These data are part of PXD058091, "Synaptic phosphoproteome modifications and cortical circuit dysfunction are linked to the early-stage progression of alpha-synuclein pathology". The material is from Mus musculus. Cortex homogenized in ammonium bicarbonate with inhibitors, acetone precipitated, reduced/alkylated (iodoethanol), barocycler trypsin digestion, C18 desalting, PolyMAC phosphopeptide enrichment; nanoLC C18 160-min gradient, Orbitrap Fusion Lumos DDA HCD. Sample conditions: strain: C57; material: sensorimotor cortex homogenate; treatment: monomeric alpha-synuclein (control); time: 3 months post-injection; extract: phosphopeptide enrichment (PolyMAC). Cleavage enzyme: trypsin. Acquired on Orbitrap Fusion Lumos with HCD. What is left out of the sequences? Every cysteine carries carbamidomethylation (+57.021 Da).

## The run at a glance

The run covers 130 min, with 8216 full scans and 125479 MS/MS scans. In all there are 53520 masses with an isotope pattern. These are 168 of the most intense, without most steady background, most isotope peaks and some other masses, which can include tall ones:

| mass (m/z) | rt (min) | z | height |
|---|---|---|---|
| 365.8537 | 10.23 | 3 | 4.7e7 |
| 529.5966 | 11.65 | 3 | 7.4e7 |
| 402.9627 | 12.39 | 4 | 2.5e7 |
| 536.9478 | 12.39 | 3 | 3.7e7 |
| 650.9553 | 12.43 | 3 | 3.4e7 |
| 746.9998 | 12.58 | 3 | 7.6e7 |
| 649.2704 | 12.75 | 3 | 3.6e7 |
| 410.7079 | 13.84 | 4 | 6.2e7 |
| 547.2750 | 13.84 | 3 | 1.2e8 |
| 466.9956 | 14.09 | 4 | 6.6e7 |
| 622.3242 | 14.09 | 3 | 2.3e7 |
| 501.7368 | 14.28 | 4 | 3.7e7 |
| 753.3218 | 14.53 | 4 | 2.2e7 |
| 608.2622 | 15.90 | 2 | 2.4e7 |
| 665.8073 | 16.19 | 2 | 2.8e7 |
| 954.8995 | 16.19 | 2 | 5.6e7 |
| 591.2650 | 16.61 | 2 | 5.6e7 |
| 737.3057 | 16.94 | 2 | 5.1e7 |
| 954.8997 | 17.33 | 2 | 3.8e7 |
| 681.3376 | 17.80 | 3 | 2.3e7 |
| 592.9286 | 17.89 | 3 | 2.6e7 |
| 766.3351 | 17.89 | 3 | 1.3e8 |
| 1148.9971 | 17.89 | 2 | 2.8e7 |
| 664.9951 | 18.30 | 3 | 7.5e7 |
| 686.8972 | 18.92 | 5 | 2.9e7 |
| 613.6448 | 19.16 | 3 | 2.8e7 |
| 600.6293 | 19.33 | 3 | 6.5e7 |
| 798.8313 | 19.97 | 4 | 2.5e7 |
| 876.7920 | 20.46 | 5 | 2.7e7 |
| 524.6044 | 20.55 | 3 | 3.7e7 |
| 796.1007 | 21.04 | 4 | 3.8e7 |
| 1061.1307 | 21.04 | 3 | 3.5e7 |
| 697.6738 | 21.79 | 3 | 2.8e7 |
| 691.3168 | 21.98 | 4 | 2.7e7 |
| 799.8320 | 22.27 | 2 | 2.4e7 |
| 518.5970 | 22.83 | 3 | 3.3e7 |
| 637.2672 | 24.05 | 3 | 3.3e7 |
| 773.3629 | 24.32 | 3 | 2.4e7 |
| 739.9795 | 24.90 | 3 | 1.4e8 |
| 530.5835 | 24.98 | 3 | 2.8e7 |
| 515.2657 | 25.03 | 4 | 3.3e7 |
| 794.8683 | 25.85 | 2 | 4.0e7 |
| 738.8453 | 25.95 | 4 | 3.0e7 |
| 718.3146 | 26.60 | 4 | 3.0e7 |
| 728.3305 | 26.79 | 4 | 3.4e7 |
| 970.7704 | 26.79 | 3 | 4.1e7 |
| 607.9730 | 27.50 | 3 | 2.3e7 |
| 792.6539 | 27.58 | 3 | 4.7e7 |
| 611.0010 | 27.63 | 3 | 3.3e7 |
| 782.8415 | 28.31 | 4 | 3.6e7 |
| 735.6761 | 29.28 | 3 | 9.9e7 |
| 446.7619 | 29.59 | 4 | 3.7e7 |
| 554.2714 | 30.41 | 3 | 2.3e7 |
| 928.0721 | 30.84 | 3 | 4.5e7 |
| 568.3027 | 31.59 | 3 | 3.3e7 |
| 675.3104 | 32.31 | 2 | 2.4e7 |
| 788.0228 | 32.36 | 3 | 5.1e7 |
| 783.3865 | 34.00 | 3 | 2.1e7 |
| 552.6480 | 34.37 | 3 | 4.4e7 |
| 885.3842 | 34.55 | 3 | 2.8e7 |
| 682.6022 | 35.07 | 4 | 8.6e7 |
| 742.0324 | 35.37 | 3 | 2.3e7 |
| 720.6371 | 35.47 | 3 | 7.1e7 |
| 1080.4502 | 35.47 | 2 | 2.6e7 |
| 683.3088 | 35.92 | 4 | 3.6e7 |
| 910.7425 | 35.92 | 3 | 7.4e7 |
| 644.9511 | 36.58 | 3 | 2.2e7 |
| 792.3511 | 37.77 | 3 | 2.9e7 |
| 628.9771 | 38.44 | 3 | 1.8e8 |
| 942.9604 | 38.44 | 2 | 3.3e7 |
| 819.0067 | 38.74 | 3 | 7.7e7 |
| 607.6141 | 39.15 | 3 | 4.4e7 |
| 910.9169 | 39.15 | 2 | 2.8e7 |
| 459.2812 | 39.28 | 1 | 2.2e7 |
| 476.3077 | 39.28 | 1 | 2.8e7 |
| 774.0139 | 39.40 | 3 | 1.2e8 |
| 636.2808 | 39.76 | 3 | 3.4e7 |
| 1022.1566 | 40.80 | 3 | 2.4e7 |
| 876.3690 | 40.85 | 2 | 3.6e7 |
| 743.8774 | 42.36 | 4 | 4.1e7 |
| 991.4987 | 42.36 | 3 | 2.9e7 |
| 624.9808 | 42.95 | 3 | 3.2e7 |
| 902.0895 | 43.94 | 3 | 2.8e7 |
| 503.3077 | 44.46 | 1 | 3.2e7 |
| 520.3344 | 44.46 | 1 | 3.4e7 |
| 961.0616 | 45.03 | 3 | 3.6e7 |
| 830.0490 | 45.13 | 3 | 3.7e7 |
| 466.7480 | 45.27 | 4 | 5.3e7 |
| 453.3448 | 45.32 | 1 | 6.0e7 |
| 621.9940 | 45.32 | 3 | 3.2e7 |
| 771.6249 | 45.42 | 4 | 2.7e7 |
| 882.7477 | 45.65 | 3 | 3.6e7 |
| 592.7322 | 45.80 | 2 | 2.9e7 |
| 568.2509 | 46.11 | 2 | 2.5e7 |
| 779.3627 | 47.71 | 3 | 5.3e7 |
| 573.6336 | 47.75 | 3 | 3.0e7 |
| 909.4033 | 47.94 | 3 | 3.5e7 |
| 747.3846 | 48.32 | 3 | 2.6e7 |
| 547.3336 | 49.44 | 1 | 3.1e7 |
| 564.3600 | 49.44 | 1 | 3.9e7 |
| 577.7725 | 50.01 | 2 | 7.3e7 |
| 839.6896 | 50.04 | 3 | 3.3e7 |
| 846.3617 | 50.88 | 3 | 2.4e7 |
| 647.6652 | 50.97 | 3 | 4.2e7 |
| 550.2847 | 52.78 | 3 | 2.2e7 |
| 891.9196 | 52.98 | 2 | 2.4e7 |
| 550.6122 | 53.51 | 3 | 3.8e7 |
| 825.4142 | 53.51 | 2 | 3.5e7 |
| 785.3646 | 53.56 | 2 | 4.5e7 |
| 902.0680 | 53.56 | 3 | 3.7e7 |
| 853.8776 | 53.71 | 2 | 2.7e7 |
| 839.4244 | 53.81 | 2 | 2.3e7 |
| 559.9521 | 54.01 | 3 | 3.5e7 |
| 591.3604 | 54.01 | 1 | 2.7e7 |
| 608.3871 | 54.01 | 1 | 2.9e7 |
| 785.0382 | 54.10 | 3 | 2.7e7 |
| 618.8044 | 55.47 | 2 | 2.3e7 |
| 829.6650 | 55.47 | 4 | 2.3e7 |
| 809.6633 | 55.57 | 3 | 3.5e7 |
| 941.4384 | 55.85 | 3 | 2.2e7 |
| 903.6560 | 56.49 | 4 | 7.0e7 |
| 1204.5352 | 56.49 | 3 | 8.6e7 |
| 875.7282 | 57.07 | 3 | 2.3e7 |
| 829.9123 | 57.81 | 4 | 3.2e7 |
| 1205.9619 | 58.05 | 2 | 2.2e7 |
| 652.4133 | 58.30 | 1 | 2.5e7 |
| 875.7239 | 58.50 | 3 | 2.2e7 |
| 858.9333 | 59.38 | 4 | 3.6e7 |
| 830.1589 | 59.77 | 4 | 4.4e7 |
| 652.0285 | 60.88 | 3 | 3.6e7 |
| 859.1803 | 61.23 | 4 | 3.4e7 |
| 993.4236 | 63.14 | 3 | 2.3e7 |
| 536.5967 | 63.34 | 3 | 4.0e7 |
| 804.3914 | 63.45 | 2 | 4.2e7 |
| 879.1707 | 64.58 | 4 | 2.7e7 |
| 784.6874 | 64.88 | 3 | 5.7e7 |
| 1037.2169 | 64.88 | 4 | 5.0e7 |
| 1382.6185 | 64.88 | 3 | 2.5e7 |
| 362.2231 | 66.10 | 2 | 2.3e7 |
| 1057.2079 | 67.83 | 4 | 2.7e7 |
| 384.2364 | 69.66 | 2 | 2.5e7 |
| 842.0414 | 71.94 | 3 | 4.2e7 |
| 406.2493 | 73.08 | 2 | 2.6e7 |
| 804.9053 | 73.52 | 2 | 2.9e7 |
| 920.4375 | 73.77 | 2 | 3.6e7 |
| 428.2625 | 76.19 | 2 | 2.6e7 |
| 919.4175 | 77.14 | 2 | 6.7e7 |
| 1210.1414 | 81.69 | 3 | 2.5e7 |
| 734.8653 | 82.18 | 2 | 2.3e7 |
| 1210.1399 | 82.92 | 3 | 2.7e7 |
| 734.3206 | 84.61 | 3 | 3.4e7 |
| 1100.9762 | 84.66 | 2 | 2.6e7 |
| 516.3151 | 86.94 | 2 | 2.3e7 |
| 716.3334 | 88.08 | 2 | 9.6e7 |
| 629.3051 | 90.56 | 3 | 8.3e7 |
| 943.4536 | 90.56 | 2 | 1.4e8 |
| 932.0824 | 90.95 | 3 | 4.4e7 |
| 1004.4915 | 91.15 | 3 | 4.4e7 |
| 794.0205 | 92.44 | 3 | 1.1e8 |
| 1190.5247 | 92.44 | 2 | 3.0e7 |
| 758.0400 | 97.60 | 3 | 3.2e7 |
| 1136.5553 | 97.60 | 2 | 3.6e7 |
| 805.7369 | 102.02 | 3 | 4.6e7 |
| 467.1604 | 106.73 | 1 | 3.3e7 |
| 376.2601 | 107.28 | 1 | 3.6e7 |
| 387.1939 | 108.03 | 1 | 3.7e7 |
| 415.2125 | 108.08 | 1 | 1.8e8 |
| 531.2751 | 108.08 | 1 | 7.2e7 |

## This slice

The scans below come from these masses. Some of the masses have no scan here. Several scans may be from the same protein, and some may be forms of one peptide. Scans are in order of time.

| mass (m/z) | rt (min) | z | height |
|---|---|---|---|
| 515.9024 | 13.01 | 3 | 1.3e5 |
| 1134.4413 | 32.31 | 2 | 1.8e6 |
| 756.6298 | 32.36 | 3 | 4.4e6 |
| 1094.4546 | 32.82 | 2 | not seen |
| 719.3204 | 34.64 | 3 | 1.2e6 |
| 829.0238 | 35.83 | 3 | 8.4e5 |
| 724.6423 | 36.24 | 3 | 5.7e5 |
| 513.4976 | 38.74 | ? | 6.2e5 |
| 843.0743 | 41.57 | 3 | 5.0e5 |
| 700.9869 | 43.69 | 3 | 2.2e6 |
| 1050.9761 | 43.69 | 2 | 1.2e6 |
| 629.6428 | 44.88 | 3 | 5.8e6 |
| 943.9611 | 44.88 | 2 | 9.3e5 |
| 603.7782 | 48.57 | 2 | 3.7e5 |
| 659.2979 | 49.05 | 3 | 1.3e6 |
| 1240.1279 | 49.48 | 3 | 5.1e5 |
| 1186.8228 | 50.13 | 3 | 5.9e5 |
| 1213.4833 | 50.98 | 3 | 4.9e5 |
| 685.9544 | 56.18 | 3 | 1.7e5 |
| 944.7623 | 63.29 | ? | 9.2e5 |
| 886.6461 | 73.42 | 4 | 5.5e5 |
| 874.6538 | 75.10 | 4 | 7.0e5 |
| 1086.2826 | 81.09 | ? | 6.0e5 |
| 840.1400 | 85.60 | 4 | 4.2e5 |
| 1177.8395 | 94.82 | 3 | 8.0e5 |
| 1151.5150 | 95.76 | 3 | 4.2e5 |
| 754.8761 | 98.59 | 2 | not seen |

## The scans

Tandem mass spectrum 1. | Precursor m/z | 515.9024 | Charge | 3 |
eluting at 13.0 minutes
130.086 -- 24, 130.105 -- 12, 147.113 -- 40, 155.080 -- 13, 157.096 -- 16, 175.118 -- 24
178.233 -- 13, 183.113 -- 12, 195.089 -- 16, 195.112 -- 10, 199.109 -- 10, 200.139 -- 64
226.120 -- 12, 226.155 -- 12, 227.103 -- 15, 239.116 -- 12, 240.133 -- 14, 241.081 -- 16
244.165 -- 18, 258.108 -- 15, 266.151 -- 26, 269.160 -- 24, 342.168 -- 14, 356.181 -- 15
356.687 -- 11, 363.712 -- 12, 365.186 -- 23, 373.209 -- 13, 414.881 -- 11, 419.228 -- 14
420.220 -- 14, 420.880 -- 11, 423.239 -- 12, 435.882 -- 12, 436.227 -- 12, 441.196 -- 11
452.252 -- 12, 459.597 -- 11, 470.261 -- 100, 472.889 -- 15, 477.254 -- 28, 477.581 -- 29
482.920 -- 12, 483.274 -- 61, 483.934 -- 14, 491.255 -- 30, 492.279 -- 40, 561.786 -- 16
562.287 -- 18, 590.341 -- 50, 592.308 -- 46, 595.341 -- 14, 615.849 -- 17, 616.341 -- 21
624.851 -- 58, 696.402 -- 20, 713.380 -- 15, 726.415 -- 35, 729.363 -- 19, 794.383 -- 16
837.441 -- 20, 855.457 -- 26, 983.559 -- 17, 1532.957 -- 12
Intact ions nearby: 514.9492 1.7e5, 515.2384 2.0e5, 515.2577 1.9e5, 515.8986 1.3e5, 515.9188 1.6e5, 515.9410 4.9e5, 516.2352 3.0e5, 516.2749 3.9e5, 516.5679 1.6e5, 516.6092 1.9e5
Call: STHNS[Phospho]PIHTATGSR 85%
Peak assignments:
175.118 y1 +R
420.220 y4 +TGS
491.255 y5 +A
592.308 y6 +T
729.363 y7 +H
365.186 y7++
470.261 y9++ +PI
356.181 y7-H2O++
561.786 y11-H3PO4++
562.287 y11-H3PO4++ isotope

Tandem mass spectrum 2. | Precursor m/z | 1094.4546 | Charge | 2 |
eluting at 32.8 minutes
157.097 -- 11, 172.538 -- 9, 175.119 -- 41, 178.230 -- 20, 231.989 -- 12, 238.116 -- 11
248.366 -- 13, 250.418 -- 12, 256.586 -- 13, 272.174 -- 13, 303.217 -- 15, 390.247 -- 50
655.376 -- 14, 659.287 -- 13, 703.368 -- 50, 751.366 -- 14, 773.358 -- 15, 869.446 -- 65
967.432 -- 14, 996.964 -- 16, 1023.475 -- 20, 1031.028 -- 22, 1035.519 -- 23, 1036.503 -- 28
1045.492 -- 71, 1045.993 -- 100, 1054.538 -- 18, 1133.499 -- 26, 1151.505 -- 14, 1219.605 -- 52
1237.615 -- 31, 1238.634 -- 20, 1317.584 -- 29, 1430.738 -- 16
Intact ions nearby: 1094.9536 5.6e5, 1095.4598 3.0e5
Call: M[Oxidation]GPSSSPIPSPS[Phospho]PS[Phospho]PTDSKR 55%; or M[Oxidation]GPSSSPIPS[Phospho]PSPS[Phospho]PTDSKR 30%
The doubt is over which residue is modified.
Peak assignments, taking the likeliest candidate:
175.119 y1 +R
303.217 y2 +K
390.247 y3 +S
703.368 y6 +PTD
967.432 y8 +PS[Phospho]
773.358 b8
869.446 y8-H3PO4
1133.499 y10-H3PO4
1317.584 y12-H3PO4
659.287 y12-H3PO4++
1036.503 b11-H2O
1045.492 precursor-H3PO4++
1045.993 precursor-H3PO4++ isotope

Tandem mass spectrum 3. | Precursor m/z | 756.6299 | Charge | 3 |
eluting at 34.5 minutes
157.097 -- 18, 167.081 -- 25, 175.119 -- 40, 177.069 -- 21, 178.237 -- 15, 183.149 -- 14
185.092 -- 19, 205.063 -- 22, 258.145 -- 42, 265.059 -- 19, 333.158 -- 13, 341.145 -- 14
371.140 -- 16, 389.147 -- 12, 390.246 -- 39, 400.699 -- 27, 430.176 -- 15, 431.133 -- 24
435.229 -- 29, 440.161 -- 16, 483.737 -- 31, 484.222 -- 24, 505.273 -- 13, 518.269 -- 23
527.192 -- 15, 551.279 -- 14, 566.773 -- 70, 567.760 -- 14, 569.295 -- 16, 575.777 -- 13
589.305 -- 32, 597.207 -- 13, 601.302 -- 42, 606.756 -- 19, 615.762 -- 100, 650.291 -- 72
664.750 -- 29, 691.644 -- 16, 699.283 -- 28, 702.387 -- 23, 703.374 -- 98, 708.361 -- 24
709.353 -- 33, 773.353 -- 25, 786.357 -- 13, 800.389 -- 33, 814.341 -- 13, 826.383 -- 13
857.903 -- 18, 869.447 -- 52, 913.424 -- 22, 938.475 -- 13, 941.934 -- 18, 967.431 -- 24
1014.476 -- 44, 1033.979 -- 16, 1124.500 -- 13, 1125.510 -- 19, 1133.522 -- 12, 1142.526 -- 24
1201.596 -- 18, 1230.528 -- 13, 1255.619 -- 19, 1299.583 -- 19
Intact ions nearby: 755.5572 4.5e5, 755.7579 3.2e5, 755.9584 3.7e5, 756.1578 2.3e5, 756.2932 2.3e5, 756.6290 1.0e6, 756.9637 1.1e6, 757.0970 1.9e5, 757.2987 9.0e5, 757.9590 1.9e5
Call: M[Oxidation]GPSSSPIPS[Phospho]PS[Phospho]PS[Phospho]PTDSKR 85%
Peak assignments:
175.119 y1 +R
390.246 y3 +SK
505.273 y4 +D
703.374 y6 +PT
967.431 y8 +PS[Phospho]
484.222 y8++
205.063 b2 +M[Oxidation]G
389.147 b4 +PS
773.353 b8
589.305 y5-NH3
869.447 y8-H3PO4
435.229 y8-H3PO4++
699.283 y12-H3PO4++
371.140 b4-H2O
709.353 b8-CH4SO
177.069 a2
569.295 PSSSPI internal

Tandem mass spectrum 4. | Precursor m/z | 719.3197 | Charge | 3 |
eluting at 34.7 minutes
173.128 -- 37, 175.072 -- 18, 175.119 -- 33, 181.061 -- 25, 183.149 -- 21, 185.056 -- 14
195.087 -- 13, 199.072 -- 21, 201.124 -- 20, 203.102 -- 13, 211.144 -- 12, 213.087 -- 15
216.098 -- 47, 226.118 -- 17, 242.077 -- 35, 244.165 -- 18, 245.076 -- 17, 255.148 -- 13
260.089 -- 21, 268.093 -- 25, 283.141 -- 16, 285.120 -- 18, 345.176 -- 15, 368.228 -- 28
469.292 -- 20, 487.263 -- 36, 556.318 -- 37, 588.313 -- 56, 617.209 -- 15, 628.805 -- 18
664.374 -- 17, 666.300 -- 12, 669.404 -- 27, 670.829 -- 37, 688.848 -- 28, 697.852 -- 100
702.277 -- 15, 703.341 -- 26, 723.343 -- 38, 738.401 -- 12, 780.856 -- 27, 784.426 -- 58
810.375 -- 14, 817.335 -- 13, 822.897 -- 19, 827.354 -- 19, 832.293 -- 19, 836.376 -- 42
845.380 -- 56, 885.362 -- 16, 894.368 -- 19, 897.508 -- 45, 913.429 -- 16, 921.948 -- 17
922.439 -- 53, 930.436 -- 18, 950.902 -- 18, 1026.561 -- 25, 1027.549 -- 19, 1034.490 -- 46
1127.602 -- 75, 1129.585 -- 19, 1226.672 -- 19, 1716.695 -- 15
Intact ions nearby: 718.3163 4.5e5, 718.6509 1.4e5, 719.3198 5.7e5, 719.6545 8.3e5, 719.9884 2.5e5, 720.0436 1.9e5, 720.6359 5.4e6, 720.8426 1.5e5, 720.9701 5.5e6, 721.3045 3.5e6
Call: SQS[Phospho]ESSDEVTELDLSHGKK 85%; or SQSES[Phospho]SDEVTELDLSHGKK 10%; or SQSESS[Phospho]DEVTELDLSHGKK 5%
The doubt is over which residue is modified.
Peak assignments, taking the likeliest candidate:
469.292 y4
556.318 y5 +S
669.404 y6 +L
784.426 y7 +D
897.508 y8 +L
1026.561 y9 +E
1127.602 y10 +T
1226.672 y11 +V
822.897 y15++
216.098 b2 +SQ
921.948 y17-H3PO4++
199.072 b2-NH3
285.120 b3-H3PO4
832.293 b8-H3PO4

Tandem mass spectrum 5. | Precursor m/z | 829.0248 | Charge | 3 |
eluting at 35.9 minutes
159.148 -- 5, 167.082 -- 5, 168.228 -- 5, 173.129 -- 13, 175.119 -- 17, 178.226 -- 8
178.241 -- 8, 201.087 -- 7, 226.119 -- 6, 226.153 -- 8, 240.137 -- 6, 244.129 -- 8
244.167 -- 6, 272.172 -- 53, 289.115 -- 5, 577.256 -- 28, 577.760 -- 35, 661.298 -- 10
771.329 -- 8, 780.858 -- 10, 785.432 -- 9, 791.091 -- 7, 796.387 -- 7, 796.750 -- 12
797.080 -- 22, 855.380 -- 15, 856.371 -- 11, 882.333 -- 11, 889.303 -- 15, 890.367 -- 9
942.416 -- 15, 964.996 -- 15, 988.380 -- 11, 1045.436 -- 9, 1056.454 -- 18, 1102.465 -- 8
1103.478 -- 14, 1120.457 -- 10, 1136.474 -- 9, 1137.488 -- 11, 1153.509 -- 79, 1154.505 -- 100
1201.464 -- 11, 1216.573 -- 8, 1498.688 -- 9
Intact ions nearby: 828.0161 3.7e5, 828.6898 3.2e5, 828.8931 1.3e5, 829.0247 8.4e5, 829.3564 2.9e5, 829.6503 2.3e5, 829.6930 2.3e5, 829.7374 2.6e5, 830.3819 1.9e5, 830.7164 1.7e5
Call: KY[Phospho]SNSDNVETIPNSGHMEEPR as its M+1 isotope 65%; or KYSNS[Phospho]DNVETIPNSGHMEEPR as its M+1 isotope 10%; or KYS[Phospho]NSDNVETIPNSGHMEEPR as its M+1 isotope 10%
The doubt is over which residue is modified.
Peak assignments, taking the likeliest candidate:
175.119 y1 +R
272.172 y2 +P
661.298 y5 +MEE
855.380 y7 +GH
942.416 y8 +S
1056.454 y9 +N
1153.509 y10 +P
577.256 y10++
889.303 b7
988.380 b8 +V
1136.474 y10-NH3
289.115 SNS internal
577.760 y10++ isotope
1154.505 y10 isotope

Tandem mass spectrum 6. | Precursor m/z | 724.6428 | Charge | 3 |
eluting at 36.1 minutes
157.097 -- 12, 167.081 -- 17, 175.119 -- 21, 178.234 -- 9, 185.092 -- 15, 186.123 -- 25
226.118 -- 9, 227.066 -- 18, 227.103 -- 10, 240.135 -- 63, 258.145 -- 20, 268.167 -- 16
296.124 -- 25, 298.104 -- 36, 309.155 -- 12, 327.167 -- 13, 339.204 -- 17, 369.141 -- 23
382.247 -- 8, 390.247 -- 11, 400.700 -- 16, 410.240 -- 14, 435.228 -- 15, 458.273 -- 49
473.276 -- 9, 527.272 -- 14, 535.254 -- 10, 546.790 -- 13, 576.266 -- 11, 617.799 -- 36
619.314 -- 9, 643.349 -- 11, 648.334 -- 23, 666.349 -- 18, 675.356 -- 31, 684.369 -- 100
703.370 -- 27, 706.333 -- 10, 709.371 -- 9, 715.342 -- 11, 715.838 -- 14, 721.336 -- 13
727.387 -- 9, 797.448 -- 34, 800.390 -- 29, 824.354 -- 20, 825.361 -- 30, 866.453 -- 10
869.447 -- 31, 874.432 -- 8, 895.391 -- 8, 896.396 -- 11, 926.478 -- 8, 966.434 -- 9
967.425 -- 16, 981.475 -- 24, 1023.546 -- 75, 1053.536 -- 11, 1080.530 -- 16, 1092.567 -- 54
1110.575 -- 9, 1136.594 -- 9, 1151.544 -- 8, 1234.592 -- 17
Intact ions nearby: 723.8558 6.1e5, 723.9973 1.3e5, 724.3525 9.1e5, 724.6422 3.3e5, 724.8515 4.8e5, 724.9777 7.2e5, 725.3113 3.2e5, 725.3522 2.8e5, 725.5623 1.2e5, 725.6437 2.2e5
Call: MGPSSSPIPS[Phospho]PSPS[Phospho]PTDSKR 40%; or MGPSSS[Phospho]PIPSPSPS[Phospho]PTDSKR 30%; or MGPSS[Phospho]SPIPSPSPS[Phospho]PTDSKR 10%; or MGPS[Phospho]SSPIPSPSPS[Phospho]PTDSKR 10%
The doubt is over which residue is modified.
Peak assignments, taking the likeliest candidate:
175.119 y1 +R
390.247 y3 +SK
703.370 y6 +PTD
967.425 y8 +PS[Phospho]
576.266 y10++ +PS
869.447 y8-H3PO4
435.228 y8-H3PO4++
1053.536 y10-H3PO4
527.272 y10-H3PO4++
715.838 y13-H3PO4++

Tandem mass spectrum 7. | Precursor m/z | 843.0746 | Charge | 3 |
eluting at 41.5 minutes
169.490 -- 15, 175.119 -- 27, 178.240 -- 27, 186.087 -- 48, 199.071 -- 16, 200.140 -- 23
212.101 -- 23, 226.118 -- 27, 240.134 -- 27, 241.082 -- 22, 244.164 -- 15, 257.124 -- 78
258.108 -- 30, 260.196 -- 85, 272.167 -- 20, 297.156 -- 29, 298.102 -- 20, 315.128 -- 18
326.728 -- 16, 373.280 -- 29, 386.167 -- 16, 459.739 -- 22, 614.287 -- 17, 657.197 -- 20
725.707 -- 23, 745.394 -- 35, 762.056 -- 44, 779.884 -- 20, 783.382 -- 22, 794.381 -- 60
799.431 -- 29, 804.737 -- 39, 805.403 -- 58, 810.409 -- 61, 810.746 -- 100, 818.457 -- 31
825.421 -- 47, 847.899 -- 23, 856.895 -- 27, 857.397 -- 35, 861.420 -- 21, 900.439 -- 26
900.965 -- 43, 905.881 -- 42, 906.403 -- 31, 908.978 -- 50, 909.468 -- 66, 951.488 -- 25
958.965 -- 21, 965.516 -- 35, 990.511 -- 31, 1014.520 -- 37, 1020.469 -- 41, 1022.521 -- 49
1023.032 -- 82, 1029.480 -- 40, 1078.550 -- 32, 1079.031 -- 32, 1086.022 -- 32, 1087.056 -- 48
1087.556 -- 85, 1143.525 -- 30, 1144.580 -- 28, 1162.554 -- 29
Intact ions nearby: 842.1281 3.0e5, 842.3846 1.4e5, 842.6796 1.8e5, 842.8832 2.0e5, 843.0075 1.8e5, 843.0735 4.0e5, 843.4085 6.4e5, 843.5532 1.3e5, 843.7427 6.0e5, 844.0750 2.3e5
Call: AGQENISVSKRDT[Phospho]AGDASESALLK 45%; or AGQENIS[Phospho]VSKRDTAGDASESALLK 20%; or AGQENISVS[Phospho]KRDTAGDASESALLK 20%
The doubt is over which residue is modified.
Peak assignments, taking the likeliest candidate:
260.196 y2 +LK
373.280 y3 +L
818.457 y8
990.511 y10 +GD
257.124 b3 +AGQ
386.167 b4 +E
1014.520 b10
1144.580 y12-H3PO4
908.978 y18-H3PO4++
965.516 y19-H3PO4++
1087.056 y21-H3PO4++
810.409 precursor-H3PO4+++
315.128 GQE internal
810.746 precursor-H3PO4+++ isotope
1087.556 y21-H3PO4++ isotope

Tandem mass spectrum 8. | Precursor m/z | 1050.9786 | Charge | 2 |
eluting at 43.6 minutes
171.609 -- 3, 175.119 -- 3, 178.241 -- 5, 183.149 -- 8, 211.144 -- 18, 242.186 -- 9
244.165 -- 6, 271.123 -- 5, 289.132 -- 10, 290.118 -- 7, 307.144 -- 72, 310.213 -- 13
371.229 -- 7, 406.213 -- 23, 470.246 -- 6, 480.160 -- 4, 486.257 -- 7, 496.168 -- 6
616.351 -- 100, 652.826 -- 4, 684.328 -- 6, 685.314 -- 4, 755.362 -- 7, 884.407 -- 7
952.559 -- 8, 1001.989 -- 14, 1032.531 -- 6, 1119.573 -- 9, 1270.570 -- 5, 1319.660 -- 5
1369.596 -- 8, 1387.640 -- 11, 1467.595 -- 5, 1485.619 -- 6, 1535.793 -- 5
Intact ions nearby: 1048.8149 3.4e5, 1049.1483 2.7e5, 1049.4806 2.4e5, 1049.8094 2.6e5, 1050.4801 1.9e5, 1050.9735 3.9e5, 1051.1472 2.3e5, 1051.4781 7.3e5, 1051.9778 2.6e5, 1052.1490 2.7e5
Call: LKEDS[Phospho]EAESTESVPLVCK 99%
Peak assignments:
307.144 y2 +CK
406.213 y3 +V
616.351 y5 +PL
1119.573 y10
1319.660 y12 +AE
242.186 b2 +LK
371.229 b3 +E
486.257 b4 +D
289.132 y2-H2O
290.118 y2-NH3
684.328 b6-H3PO4
755.362 b7-H3PO4
884.407 b8-H3PO4
1467.595 b13-H2O
1001.989 precursor-H3PO4++
183.149 PL-CO internal
211.144 PL internal
310.213 VPL internal
470.246 PLVC internal

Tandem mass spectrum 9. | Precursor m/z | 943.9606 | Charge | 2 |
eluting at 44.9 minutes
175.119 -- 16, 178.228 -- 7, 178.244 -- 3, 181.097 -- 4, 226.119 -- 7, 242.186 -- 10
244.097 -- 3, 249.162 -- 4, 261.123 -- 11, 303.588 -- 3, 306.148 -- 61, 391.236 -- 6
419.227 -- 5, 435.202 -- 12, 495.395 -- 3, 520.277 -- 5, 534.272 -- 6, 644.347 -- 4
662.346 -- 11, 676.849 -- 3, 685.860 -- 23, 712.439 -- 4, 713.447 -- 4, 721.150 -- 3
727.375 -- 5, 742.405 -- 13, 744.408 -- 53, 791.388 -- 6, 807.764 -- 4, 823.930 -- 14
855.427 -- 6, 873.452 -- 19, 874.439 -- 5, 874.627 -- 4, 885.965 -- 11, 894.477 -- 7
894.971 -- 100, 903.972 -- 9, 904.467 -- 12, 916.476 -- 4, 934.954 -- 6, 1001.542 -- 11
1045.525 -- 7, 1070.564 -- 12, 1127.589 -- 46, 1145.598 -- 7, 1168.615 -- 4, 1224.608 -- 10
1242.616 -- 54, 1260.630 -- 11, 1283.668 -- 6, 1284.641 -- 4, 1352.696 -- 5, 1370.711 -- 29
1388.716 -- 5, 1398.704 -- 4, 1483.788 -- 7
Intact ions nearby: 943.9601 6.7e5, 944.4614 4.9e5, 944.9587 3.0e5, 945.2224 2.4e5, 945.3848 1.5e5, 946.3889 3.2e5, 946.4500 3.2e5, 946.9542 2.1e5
Call: AAYLKDGS[Phospho]KEPIVEMR 99%
Peak assignments:
175.119 y1 +R
435.202 y3 +EM
534.272 y4 +V
744.408 y6 +PI
873.452 y7 +E
1001.542 y8 +K
306.148 b3 +AAY
419.227 b4 +L
662.346 b6 +KD
791.388 b14++
727.375 y6-NH3
855.427 y7-H2O
1070.564 y9-H3PO4
1127.589 y10-H3PO4
1242.616 y11-H3PO4
1370.711 y12-H3PO4
685.860 y12-H3PO4++
823.930 y14-H3PO4++
644.347 b6-H2O
916.476 b9-H3PO4
1045.525 b10-H3PO4
1483.788 b14-H3PO4
742.405 b14-H3PO4++
391.236 a4
894.971 precursor-H3PO4++
934.954 precursor-H2O++
242.186 LK internal
520.277 YLKD internal

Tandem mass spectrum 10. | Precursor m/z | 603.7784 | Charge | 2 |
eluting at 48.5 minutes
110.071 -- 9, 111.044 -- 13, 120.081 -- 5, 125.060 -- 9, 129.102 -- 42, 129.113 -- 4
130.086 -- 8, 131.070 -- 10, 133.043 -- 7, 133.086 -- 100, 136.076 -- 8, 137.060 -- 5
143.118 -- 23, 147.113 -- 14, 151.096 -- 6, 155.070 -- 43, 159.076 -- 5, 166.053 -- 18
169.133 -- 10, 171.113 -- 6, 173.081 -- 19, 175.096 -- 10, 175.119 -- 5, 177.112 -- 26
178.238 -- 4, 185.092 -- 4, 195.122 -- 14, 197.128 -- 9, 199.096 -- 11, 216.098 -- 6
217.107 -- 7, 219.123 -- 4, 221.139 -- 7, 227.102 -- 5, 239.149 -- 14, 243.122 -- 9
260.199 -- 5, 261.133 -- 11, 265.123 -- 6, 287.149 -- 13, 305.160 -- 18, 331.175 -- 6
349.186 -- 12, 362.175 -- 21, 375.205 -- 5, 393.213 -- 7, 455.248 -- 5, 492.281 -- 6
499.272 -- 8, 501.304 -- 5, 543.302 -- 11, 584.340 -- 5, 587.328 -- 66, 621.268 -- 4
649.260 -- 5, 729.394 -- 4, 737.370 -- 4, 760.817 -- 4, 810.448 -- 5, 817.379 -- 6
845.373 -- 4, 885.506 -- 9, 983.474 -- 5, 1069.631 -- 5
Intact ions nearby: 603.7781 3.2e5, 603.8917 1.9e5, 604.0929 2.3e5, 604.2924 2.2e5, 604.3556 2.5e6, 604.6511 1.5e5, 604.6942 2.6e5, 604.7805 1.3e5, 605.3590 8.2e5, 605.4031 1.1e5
Call: SPTS[Phospho]PVPVPVM[Oxidation] 75%; or S[Phospho]PTSPVPVPVM[Oxidation] 10%; or SPT[Phospho]SPVPVPVM[Oxidation] 5%
The doubt is over which residue is modified.
Peak assignments, taking the likeliest candidate:
166.053 y1 +M[Oxidation]
265.123 y2 +V
362.175 y3 +P
185.092 b2 +SP
649.260 b6
845.373 b8 +PV
621.268 a6

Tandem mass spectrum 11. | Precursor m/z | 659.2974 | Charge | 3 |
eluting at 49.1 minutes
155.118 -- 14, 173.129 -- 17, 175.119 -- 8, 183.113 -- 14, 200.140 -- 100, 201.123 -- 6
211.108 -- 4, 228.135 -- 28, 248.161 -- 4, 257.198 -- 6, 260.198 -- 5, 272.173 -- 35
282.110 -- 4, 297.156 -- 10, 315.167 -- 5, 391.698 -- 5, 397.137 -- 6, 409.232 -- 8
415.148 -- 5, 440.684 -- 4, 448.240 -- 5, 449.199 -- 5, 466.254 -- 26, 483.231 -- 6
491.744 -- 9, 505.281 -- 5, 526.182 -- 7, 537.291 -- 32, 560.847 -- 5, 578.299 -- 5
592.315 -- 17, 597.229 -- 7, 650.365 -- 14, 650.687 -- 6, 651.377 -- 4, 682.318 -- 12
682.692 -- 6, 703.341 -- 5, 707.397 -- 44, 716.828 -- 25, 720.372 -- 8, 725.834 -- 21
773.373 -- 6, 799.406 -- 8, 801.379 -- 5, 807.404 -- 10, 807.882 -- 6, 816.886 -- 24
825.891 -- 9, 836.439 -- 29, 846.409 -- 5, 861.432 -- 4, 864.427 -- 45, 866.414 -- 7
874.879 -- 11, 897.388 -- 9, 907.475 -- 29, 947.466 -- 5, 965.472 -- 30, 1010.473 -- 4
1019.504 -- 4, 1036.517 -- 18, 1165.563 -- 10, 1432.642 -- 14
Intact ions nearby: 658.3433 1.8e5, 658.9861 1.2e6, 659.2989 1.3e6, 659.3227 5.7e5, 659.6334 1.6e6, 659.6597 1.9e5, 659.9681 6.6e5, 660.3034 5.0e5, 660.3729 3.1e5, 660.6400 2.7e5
Call: NISLSS[Phospho]EEEAEGLAGHPR 90%; or NISLS[Phospho]SEEEAEGLAGHPR 5%
The doubt is over which residue is modified.
Peak assignments, taking the likeliest candidate:
175.119 y1 +R
272.173 y2 +P
409.232 y3 +H
466.254 y4 +G
537.291 y5 +A
707.397 y7 +GL
836.439 y8 +E
907.475 y9 +A
1036.517 y10 +E
1165.563 y11 +E
874.879 y16++
228.135 b2 +NI
315.167 b3 +S
448.240 y4-H2O
682.318 y13-H3PO4++
725.834 y14-H3PO4++
825.891 y16-H3PO4++
211.108 b2-NH3
297.156 b3-H2O
200.140 a2
173.129 IS-CO internal
183.113 IS-H2O internal
201.123 IS internal

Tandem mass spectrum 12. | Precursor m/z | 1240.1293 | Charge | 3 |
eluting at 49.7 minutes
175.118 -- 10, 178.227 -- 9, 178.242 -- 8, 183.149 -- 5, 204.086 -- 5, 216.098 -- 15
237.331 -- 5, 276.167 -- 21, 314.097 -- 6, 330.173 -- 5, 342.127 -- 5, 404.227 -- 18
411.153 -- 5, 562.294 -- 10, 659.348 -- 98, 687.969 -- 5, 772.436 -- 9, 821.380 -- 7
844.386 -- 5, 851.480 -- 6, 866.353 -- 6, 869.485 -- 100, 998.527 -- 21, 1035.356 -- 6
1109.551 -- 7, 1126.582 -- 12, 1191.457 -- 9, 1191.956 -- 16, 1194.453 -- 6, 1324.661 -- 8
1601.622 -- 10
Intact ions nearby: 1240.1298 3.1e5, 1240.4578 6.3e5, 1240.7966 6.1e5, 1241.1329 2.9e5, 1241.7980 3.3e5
Call: SQS[Phospho]ELDDQHDYDSVAS[Phospho]DEDT[Phospho]DQEPLPSAGATR 15%; or SQS[Phospho]ELDDQHDYDS[Phospho]VAS[Phospho]DEDTDQEPLPSAGATR 15%; or SQS[Phospho]ELDDQHDYDS[Phospho]VASDEDT[Phospho]DQEPLPSAGATR 10%; or SQSELDDQHDYDS[Phospho]VAS[Phospho]DEDT[Phospho]DQEPLPSAGATR 10%
The doubt is over which residue is modified.
Peak assignments, taking the likeliest candidate:
175.118 y1 +R
276.167 y2 +T
404.227 y4 +GA
562.294 y6 +SA
659.348 y7 +P
330.173 y7++
772.436 y8 +L
869.485 y9 +P
998.527 y10 +E
1126.582 y11 +Q
216.098 b2 +SQ
851.480 y9-H2O
1109.551 y11-NH3
1324.661 y13-H3PO4
1601.622 b14-H3PO4

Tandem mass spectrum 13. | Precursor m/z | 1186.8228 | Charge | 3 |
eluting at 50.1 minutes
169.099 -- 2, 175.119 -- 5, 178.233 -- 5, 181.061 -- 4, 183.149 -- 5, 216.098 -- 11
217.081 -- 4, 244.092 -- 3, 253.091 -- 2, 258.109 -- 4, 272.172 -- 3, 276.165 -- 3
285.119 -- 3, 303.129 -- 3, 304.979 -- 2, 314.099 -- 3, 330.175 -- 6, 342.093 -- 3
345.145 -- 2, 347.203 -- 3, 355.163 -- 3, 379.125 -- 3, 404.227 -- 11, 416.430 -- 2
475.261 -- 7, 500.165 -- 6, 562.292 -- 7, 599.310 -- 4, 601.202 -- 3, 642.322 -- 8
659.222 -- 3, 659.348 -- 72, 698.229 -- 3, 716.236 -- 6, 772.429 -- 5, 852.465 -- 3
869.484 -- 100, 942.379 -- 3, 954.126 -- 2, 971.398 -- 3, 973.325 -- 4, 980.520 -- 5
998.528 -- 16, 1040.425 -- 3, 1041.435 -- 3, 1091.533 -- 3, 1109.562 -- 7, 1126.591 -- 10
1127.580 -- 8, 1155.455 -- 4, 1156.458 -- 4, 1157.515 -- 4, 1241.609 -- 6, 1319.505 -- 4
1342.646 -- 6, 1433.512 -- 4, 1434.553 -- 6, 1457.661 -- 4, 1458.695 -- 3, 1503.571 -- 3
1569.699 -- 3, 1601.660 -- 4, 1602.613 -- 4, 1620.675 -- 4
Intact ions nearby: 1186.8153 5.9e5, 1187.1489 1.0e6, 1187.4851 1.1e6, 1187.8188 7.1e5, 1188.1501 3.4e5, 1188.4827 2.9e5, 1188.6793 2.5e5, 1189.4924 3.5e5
Call: SQSELDDQHDYDSVAS[Phospho]DEDTDQEPLPSAGATR 55%; or SQSELDDQHDYDS[Phospho]VASDEDTDQEPLPSAGATR 35%; or SQSELDDQHDY[Phospho]DSVASDEDTDQEPLPSAGATR 5%
The doubt is over which residue is modified.
Peak assignments, taking the likeliest candidate:
175.119 y1 +R
276.165 y2 +T
347.203 y3 +A
404.227 y4 +G
475.261 y5 +A
562.292 y6 +S
659.348 y7 +P
330.175 y7++
772.429 y8 +L
869.484 y9 +P
998.528 y10 +E
1126.591 y11 +Q
1241.609 y12 +D
1342.646 y13 +T
1457.661 y14 +D
216.098 b2 +SQ
303.129 b3 +S
1040.425 b9
1155.455 b10 +D
642.322 y7-NH3
852.465 y9-NH3
980.520 y10-H2O
1109.562 y11-NH3
1569.699 y15-NH3
285.119 b3-H2O
1503.571 b13-NH3
1602.613 b14-NH3
217.081 SE internal
244.092 DQ internal
253.091 HD internal
258.109 QE internal
355.163 QEP internal
1041.435 b9 isotope
1156.458 b10 isotope

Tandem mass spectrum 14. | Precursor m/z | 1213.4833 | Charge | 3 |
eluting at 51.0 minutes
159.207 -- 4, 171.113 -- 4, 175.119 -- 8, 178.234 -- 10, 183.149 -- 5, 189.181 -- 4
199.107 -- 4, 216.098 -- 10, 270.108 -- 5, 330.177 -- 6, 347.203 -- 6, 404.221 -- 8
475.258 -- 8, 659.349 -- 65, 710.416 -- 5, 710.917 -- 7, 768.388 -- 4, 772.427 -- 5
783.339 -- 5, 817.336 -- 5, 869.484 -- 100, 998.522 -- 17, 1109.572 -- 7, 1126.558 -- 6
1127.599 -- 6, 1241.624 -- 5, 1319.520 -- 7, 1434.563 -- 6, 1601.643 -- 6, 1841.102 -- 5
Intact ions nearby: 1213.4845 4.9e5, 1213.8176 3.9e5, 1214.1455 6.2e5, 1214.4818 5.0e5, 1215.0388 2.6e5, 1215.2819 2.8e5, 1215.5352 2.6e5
Call: SQS[Phospho]ELDDQHDYDSVAS[Phospho]DEDTDQEPLPSAGATR 25%; or SQSELDDQHDYDS[Phospho]VAS[Phospho]DEDTDQEPLPSAGATR 15%; or SQS[Phospho]ELDDQHDYDS[Phospho]VASDEDTDQEPLPSAGATR 10%; or SQS[Phospho]ELDDQHDYDSVASDEDT[Phospho]DQEPLPSAGATR 10%
The doubt is over which residue is modified.
Peak assignments, taking the likeliest candidate:
175.119 y1 +R
347.203 y3 +AT
404.221 y4 +G
475.258 y5 +A
659.349 y7 +PS
330.177 y7++
772.427 y8 +L
869.484 y9 +P
998.522 y10 +E
1241.624 y12 +DQ
216.098 b2 +SQ
1109.572 y11-NH3
1319.520 y24-H2O++
1601.643 b14-H3PO4
171.113 VA internal

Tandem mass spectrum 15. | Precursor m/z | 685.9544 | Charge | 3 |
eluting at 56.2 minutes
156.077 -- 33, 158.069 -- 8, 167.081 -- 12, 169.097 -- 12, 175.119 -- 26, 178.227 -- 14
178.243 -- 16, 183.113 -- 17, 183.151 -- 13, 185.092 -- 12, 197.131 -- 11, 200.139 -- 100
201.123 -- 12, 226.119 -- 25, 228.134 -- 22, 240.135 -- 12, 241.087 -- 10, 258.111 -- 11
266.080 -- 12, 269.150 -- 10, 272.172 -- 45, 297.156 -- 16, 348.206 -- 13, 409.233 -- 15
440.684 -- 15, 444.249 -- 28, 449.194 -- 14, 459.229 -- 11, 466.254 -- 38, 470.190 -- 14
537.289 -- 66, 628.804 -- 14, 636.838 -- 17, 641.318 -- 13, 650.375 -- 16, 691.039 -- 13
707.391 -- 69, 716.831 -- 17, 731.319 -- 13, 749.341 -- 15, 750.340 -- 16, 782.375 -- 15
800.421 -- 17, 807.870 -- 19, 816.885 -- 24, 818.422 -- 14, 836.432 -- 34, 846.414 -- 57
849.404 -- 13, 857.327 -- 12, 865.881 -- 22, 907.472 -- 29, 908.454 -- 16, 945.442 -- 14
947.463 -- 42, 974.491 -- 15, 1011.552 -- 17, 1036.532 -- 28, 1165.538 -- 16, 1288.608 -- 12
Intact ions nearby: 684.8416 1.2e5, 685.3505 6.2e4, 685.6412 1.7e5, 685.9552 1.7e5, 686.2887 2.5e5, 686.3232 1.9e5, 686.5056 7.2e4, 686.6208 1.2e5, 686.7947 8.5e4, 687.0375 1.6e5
Compared with scan 11, this peptide measures about 79.97 Da heavier. Recurring here: scan 11's y3, y4, y5, y7, y8, y9, y10 and y11.
Call: NIS[Phospho]LS[Phospho]SEEEAEGLAGHPR 55%; or NIS[Phospho]LSS[Phospho]EEEAEGLAGHPR 40%
The doubt is over which residue is modified.
Peak assignments, taking the likeliest candidate:
175.119 y1 +R
272.172 y2 +P
409.233 y3 +H
466.254 y4 +G
537.289 y5 +A
269.150 y5++
650.375 y6 +L
707.391 y7 +G
836.432 y8 +E
907.472 y9 +A
1036.532 y10 +E
1165.538 y11 +E
228.134 b2 +NI
818.422 y8-H2O
782.375 y15-H3PO4++
865.881 y16-H3PO4++
297.156 b3-H3PO4
200.139 a2
258.111 AEG internal

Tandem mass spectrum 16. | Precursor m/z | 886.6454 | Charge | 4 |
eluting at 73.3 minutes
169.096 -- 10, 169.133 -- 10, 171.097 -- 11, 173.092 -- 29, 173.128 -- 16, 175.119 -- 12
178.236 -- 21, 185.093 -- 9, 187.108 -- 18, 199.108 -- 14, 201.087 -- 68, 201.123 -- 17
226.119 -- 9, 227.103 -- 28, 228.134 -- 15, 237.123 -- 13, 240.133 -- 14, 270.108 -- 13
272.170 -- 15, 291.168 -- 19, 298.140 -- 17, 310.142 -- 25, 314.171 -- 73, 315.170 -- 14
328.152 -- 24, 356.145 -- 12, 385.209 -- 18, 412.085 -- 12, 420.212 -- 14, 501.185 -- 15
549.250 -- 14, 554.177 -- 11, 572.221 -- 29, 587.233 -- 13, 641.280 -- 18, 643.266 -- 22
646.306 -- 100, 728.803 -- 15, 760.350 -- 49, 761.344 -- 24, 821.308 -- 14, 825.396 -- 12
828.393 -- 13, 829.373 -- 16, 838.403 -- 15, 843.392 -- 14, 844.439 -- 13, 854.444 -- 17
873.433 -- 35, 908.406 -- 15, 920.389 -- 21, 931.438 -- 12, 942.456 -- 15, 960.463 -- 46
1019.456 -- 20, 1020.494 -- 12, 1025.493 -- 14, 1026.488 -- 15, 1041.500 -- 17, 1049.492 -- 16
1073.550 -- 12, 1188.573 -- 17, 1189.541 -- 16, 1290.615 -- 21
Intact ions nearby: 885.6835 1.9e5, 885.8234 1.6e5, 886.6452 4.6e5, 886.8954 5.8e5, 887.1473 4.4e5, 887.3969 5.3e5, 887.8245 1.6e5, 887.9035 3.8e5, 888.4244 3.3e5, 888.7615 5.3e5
Call: AELAPETTET[Phospho]PVET[Phospho]PETVQATDLSLNPEEGSK 30%; or AELAPET[Phospho]TETPVET[Phospho]PETVQATDLSLNPEEGSK 10%; or AELAPETT[Phospho]ETPVET[Phospho]PETVQATDLSLNPEEGSK 10%; or AELAPETTETPVET[Phospho]PET[Phospho]VQATDLSLNPEEGSK 5%
The doubt is over which residue is modified.
Peak assignments, taking the likeliest candidate:
291.168 y3 +GSK
420.212 y4 +E
549.250 y5 +E
646.306 y6 +P
760.350 y7 +N
873.433 y8 +L
960.463 y9 +S
1073.550 y10 +L
1188.573 y11 +D
201.087 b2 +AE
314.171 b3 +L
385.209 b4 +A
942.456 b9
1025.493 b10-H3PO4
173.092 a2
169.096 AP internal
173.128 TV-CO internal
199.108 PE-CO internal
201.123 TV internal
227.103 PE internal
228.134 VQ internal
298.140 APE internal
310.142 PET-H2O internal
328.152 PET internal
356.145 PEE internal
1026.488 b10-H3PO4 isotope

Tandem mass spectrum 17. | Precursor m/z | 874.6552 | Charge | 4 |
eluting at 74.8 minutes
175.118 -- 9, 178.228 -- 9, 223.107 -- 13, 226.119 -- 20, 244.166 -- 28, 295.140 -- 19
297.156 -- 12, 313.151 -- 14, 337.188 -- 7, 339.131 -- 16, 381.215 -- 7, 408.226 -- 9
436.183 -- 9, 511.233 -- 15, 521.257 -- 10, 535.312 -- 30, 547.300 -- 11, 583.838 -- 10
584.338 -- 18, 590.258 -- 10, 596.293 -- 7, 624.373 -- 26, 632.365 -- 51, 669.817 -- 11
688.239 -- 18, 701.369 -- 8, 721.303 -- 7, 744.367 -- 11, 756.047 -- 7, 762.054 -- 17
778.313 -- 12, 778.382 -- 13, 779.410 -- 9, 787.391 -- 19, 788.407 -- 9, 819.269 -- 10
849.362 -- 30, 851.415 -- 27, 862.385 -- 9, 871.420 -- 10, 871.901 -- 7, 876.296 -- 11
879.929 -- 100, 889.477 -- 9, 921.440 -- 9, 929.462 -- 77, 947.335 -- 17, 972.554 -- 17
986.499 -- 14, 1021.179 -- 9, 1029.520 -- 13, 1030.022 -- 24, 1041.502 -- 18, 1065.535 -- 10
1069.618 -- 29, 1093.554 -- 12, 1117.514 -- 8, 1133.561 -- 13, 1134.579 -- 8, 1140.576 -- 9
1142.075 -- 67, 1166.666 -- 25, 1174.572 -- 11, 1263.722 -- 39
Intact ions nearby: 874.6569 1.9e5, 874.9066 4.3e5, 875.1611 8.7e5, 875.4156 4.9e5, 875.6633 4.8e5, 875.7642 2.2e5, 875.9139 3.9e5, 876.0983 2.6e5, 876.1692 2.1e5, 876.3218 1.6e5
Call: FPVREDLS[Phospho]DVTDEDT[Phospho]GPAQPPPPSKLPGAFR 75%; or FPVREDLS[Phospho]DVT[Phospho]DEDTGPAQPPPPSKLPGAFR 15%
The doubt is over which residue is modified.
Peak assignments, taking the likeliest candidate:
175.118 y1 +R
547.300 y5
972.554 y9
1069.618 y10 +P
535.312 y10++
1166.666 y11 +P
583.838 y11++
1263.722 y12 +P
632.365 y12++
744.367 b6
1030.022 y20-H3PO4++
1041.502 b9-H3PO4
521.257 b9-H3PO4++
1140.576 b10-H3PO4
226.119 GPA internal
297.156 PAQ internal

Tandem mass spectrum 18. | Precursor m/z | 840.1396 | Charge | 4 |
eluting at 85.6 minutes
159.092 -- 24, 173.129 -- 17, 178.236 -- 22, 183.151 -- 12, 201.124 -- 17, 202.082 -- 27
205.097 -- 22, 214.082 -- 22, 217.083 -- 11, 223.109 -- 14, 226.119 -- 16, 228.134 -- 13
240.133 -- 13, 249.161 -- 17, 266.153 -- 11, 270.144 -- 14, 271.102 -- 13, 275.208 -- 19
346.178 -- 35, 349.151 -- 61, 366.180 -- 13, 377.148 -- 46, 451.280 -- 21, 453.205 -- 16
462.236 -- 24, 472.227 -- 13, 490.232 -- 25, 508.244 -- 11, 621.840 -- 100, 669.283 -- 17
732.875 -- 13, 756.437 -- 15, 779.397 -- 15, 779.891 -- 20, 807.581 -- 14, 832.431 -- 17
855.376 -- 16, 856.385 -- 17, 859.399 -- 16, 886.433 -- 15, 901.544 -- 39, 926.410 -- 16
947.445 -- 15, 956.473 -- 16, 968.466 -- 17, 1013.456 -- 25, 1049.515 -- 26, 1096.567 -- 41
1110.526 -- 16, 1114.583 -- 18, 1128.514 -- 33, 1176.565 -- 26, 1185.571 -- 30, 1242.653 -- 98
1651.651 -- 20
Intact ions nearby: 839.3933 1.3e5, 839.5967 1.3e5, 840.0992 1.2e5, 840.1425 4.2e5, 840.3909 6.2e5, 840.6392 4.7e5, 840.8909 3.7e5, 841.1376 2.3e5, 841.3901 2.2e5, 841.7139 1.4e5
Call: SGSYLNSSINSAWS[Phospho]EHSLDPEDIRDELKK 20%; or SGSYLNSSINS[Phospho]AWSEHSLDPEDIRDELKK 10%; or SGSYLNSS[Phospho]INSAWSEHSLDPEDIRDELKK 10%; or SGSYLNS[Phospho]SINSAWSEHSLDPEDIRDELKK 5%
The doubt is over which residue is modified.
Peak assignments, taking the likeliest candidate:
275.208 y2 +KK
901.544 y7
451.280 y7++
1242.653 y10 +PED
621.840 y10++
779.397 y13++ +SLD
508.244 b5
1110.526 b11
214.082 b3-H2O
377.148 b4-H2O
490.232 b5-H2O
159.092 Imm-W

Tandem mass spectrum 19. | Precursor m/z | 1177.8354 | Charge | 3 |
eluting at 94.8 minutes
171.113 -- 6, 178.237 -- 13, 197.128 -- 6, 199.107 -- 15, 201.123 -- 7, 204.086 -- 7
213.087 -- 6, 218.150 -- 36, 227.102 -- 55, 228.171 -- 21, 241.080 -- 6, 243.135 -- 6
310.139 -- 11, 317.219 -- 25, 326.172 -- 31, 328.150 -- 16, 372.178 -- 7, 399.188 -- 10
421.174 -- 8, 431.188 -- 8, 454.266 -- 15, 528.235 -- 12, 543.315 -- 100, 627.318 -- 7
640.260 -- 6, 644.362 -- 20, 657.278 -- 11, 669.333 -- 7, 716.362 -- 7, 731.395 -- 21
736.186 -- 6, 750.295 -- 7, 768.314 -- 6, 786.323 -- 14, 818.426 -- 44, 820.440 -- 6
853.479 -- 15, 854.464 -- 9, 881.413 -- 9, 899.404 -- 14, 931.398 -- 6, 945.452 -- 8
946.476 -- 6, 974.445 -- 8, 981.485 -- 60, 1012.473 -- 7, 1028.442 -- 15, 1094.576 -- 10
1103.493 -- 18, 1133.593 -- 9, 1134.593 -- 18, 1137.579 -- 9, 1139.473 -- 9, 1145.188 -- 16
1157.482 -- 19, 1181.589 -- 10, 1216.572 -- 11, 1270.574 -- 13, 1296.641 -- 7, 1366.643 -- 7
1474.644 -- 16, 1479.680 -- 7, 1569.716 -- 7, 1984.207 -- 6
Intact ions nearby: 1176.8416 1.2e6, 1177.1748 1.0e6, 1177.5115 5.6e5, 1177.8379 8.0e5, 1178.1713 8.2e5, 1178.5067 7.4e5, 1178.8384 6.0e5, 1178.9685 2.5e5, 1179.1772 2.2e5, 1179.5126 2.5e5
Call: IGFPETAEEELEEIAS[Phospho]ENS[Phospho]DSIYSSTPEVKA 95%
Peak assignments:
218.150 y2 +KA
317.219 y3 +V
543.315 y5 +PE
644.362 y6 +T
731.395 y7 +S
818.426 y8 +S
981.485 y9 +Y
1094.576 y10 +I
1296.641 y12 +DS
171.113 b2 +IG
716.362 b7
974.445 b9 +EE
1103.493 b10 +E
1216.572 b11 +L
1474.644 b13 +EE
201.123 y2-NH3
627.318 b6-H2O
1145.188 precursor-H3PO4+++
199.107 TP internal
227.102 PE internal
228.171 VK internal
243.135 EL internal
310.139 PET-H2O internal
326.172 PEV internal
328.150 PET internal
372.178 EEL internal
399.188 PETA internal
454.266 PEVK internal
528.235 PETAE internal
657.278 PETAEE internal

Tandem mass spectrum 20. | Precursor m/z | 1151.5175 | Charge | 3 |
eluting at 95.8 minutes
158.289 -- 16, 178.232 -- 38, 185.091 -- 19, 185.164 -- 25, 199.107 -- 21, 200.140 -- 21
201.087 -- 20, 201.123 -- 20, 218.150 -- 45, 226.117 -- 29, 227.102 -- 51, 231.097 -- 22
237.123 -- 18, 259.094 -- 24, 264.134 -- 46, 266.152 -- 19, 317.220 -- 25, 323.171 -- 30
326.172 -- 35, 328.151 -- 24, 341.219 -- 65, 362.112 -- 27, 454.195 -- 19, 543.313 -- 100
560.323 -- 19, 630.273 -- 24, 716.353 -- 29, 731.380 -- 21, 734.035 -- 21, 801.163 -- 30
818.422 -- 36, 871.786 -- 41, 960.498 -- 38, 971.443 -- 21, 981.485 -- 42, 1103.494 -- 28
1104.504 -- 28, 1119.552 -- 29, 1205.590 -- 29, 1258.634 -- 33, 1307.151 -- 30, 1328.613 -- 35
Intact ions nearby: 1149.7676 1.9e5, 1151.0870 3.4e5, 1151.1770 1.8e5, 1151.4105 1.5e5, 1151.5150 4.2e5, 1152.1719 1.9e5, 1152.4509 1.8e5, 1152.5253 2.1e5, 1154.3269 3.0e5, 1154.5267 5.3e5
Call: IGFPETAEEELEEIASENSDS[Phospho]IYSSTPEVKA as its M+1 isotope 40%; or IGFPETAEEELEEIASENS[Phospho]DSIYSSTPEVKA as its M+1 isotope 30%; or IGFPETAEEELEEIAS[Phospho]ENSDSIYSSTPEVKA as its M+1 isotope 15%
The doubt is over which residue is modified.
Peak assignments, taking the likeliest candidate:
218.150 y2 +KA
317.220 y3 +V
543.313 y5 +PE
731.380 y7 +ST
818.422 y8 +S
981.485 y9 +Y
716.353 b7
1103.494 b10 +EEE
200.140 y2-H2O
201.123 y2-NH3
326.172 PEV internal
328.151 PET internal
1104.504 b10 isotope

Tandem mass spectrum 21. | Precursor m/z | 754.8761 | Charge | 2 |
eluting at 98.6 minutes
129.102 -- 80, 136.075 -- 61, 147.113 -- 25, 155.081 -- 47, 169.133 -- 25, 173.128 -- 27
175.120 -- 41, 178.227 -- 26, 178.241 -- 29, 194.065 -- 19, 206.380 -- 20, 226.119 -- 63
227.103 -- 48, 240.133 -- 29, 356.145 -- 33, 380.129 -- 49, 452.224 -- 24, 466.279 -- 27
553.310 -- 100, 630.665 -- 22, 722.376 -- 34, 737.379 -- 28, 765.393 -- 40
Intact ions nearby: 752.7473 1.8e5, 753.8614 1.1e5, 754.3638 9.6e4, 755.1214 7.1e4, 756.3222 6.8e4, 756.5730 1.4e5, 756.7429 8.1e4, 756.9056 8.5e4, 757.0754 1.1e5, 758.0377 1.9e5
Call: unknown

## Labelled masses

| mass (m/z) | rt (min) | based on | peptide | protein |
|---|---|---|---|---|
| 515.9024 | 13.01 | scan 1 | STHNS[Phospho]PIHTATGSR | C2cd5 |
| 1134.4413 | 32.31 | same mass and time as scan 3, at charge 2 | M[Oxidation]GPSSSPIPS[Phospho]PS[Phospho]PS[Phospho]PTDSKR | Prkcg |
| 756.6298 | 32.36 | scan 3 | M[Oxidation]GPSSSPIPS[Phospho]PS[Phospho]PS[Phospho]PTDSKR | Prkcg |
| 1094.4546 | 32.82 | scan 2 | M[Oxidation]GPSSSPIPSPS[Phospho]PS[Phospho]PTDSKR (site uncertain) | Prkcg |
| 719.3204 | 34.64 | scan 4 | SQS[Phospho]ESSDEVTELDLSHGKK (site uncertain) | C2cd5 |
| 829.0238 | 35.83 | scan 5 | KY[Phospho]SNSDNVETIPNSGHMEEPR as its M+1 isotope (site uncertain) | Gpr158 |
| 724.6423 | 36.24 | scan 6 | MGPSSSPIPS[Phospho]PSPS[Phospho]PTDSKR (site uncertain) | Prkcg |
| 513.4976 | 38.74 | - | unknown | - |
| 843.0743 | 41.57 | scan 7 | AGQENISVSKRDT[Phospho]AGDASESALLK (site uncertain) | Atp1a2 |
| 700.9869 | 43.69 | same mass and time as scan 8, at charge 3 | LKEDS[Phospho]EAESTESVPLVCK | Gpr158 |
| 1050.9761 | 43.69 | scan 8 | LKEDS[Phospho]EAESTESVPLVCK | Gpr158 |
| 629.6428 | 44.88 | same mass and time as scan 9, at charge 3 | AAYLKDGS[Phospho]KEPIVEMR | Ncam2 |
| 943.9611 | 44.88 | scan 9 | AAYLKDGS[Phospho]KEPIVEMR | Ncam2 |
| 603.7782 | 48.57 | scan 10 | SPTS[Phospho]PVPVPVM[Oxidation] (site uncertain) | Prkcg |
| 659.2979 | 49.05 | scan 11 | NISLSS[Phospho]EEEAEGLAGHPR (site uncertain) | Rabl6 |
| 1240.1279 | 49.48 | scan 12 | SQS[Phospho]ELDDQHDYDSVAS[Phospho]DEDT[Phospho]DQEPLPSAGATR (only a guess) | Git1, if the peptide is right |
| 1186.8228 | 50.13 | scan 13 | SQSELDDQHDYDSVAS[Phospho]DEDTDQEPLPSAGATR (site uncertain) | Git1 |
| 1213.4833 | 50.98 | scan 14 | SQS[Phospho]ELDDQHDYDSVAS[Phospho]DEDTDQEPLPSAGATR (only a guess) | Git1, if the peptide is right |
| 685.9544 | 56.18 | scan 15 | NIS[Phospho]LS[Phospho]SEEEAEGLAGHPR (site uncertain) | Rabl6 |
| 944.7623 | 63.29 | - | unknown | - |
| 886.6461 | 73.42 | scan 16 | AELAPETTET[Phospho]PVET[Phospho]PETVQATDLSLNPEEGSK (only a guess) | Prrt2, if the peptide is right |
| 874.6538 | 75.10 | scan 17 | FPVREDLS[Phospho]DVTDEDT[Phospho]GPAQPPPPSKLPGAFR (site uncertain) | Rabl6 |
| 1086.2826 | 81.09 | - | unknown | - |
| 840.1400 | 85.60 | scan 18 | SGSYLNSSINSAWS[Phospho]EHSLDPEDIRDELKK (only a guess) | Gpr158, if the peptide is right |
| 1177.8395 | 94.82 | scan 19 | IGFPETAEEELEEIAS[Phospho]ENS[Phospho]DSIYSSTPEVKA | Strap |
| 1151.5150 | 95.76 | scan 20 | IGFPETAEEELEEIASENSDS[Phospho]IYSSTPEVKA as its M+1 isotope (site uncertain) | Strap |
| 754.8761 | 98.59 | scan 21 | unknown | - |

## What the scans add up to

- Scans 1 and 4: 2 peptides of C2 domain-containing protein 5 (C2cd5, A0A0N4SW93). These scans cover residues 280-293 and 659-677 of its 1052 residues.
- Scans 2, 3, 6 and 10: 2 peptides of Protein kinase C gamma type (Prkcg, P63318). These scans cover residues 317-336 and 687-697 of its 697 residues.
- Scans 5 and 8: 2 peptides of Metabotropic glycine receptor (Gpr158, Q8C419). These scans cover residues 861-878 and 942-962 of its 1200 residues. Scan 18 may belong here too.
- Scans 11, 15 and 17: 2 peptides of Rab-like protein 6 (Rabl6, Q5U3K5). These scans cover residues 478-495 and 587-617 of its 725 residues.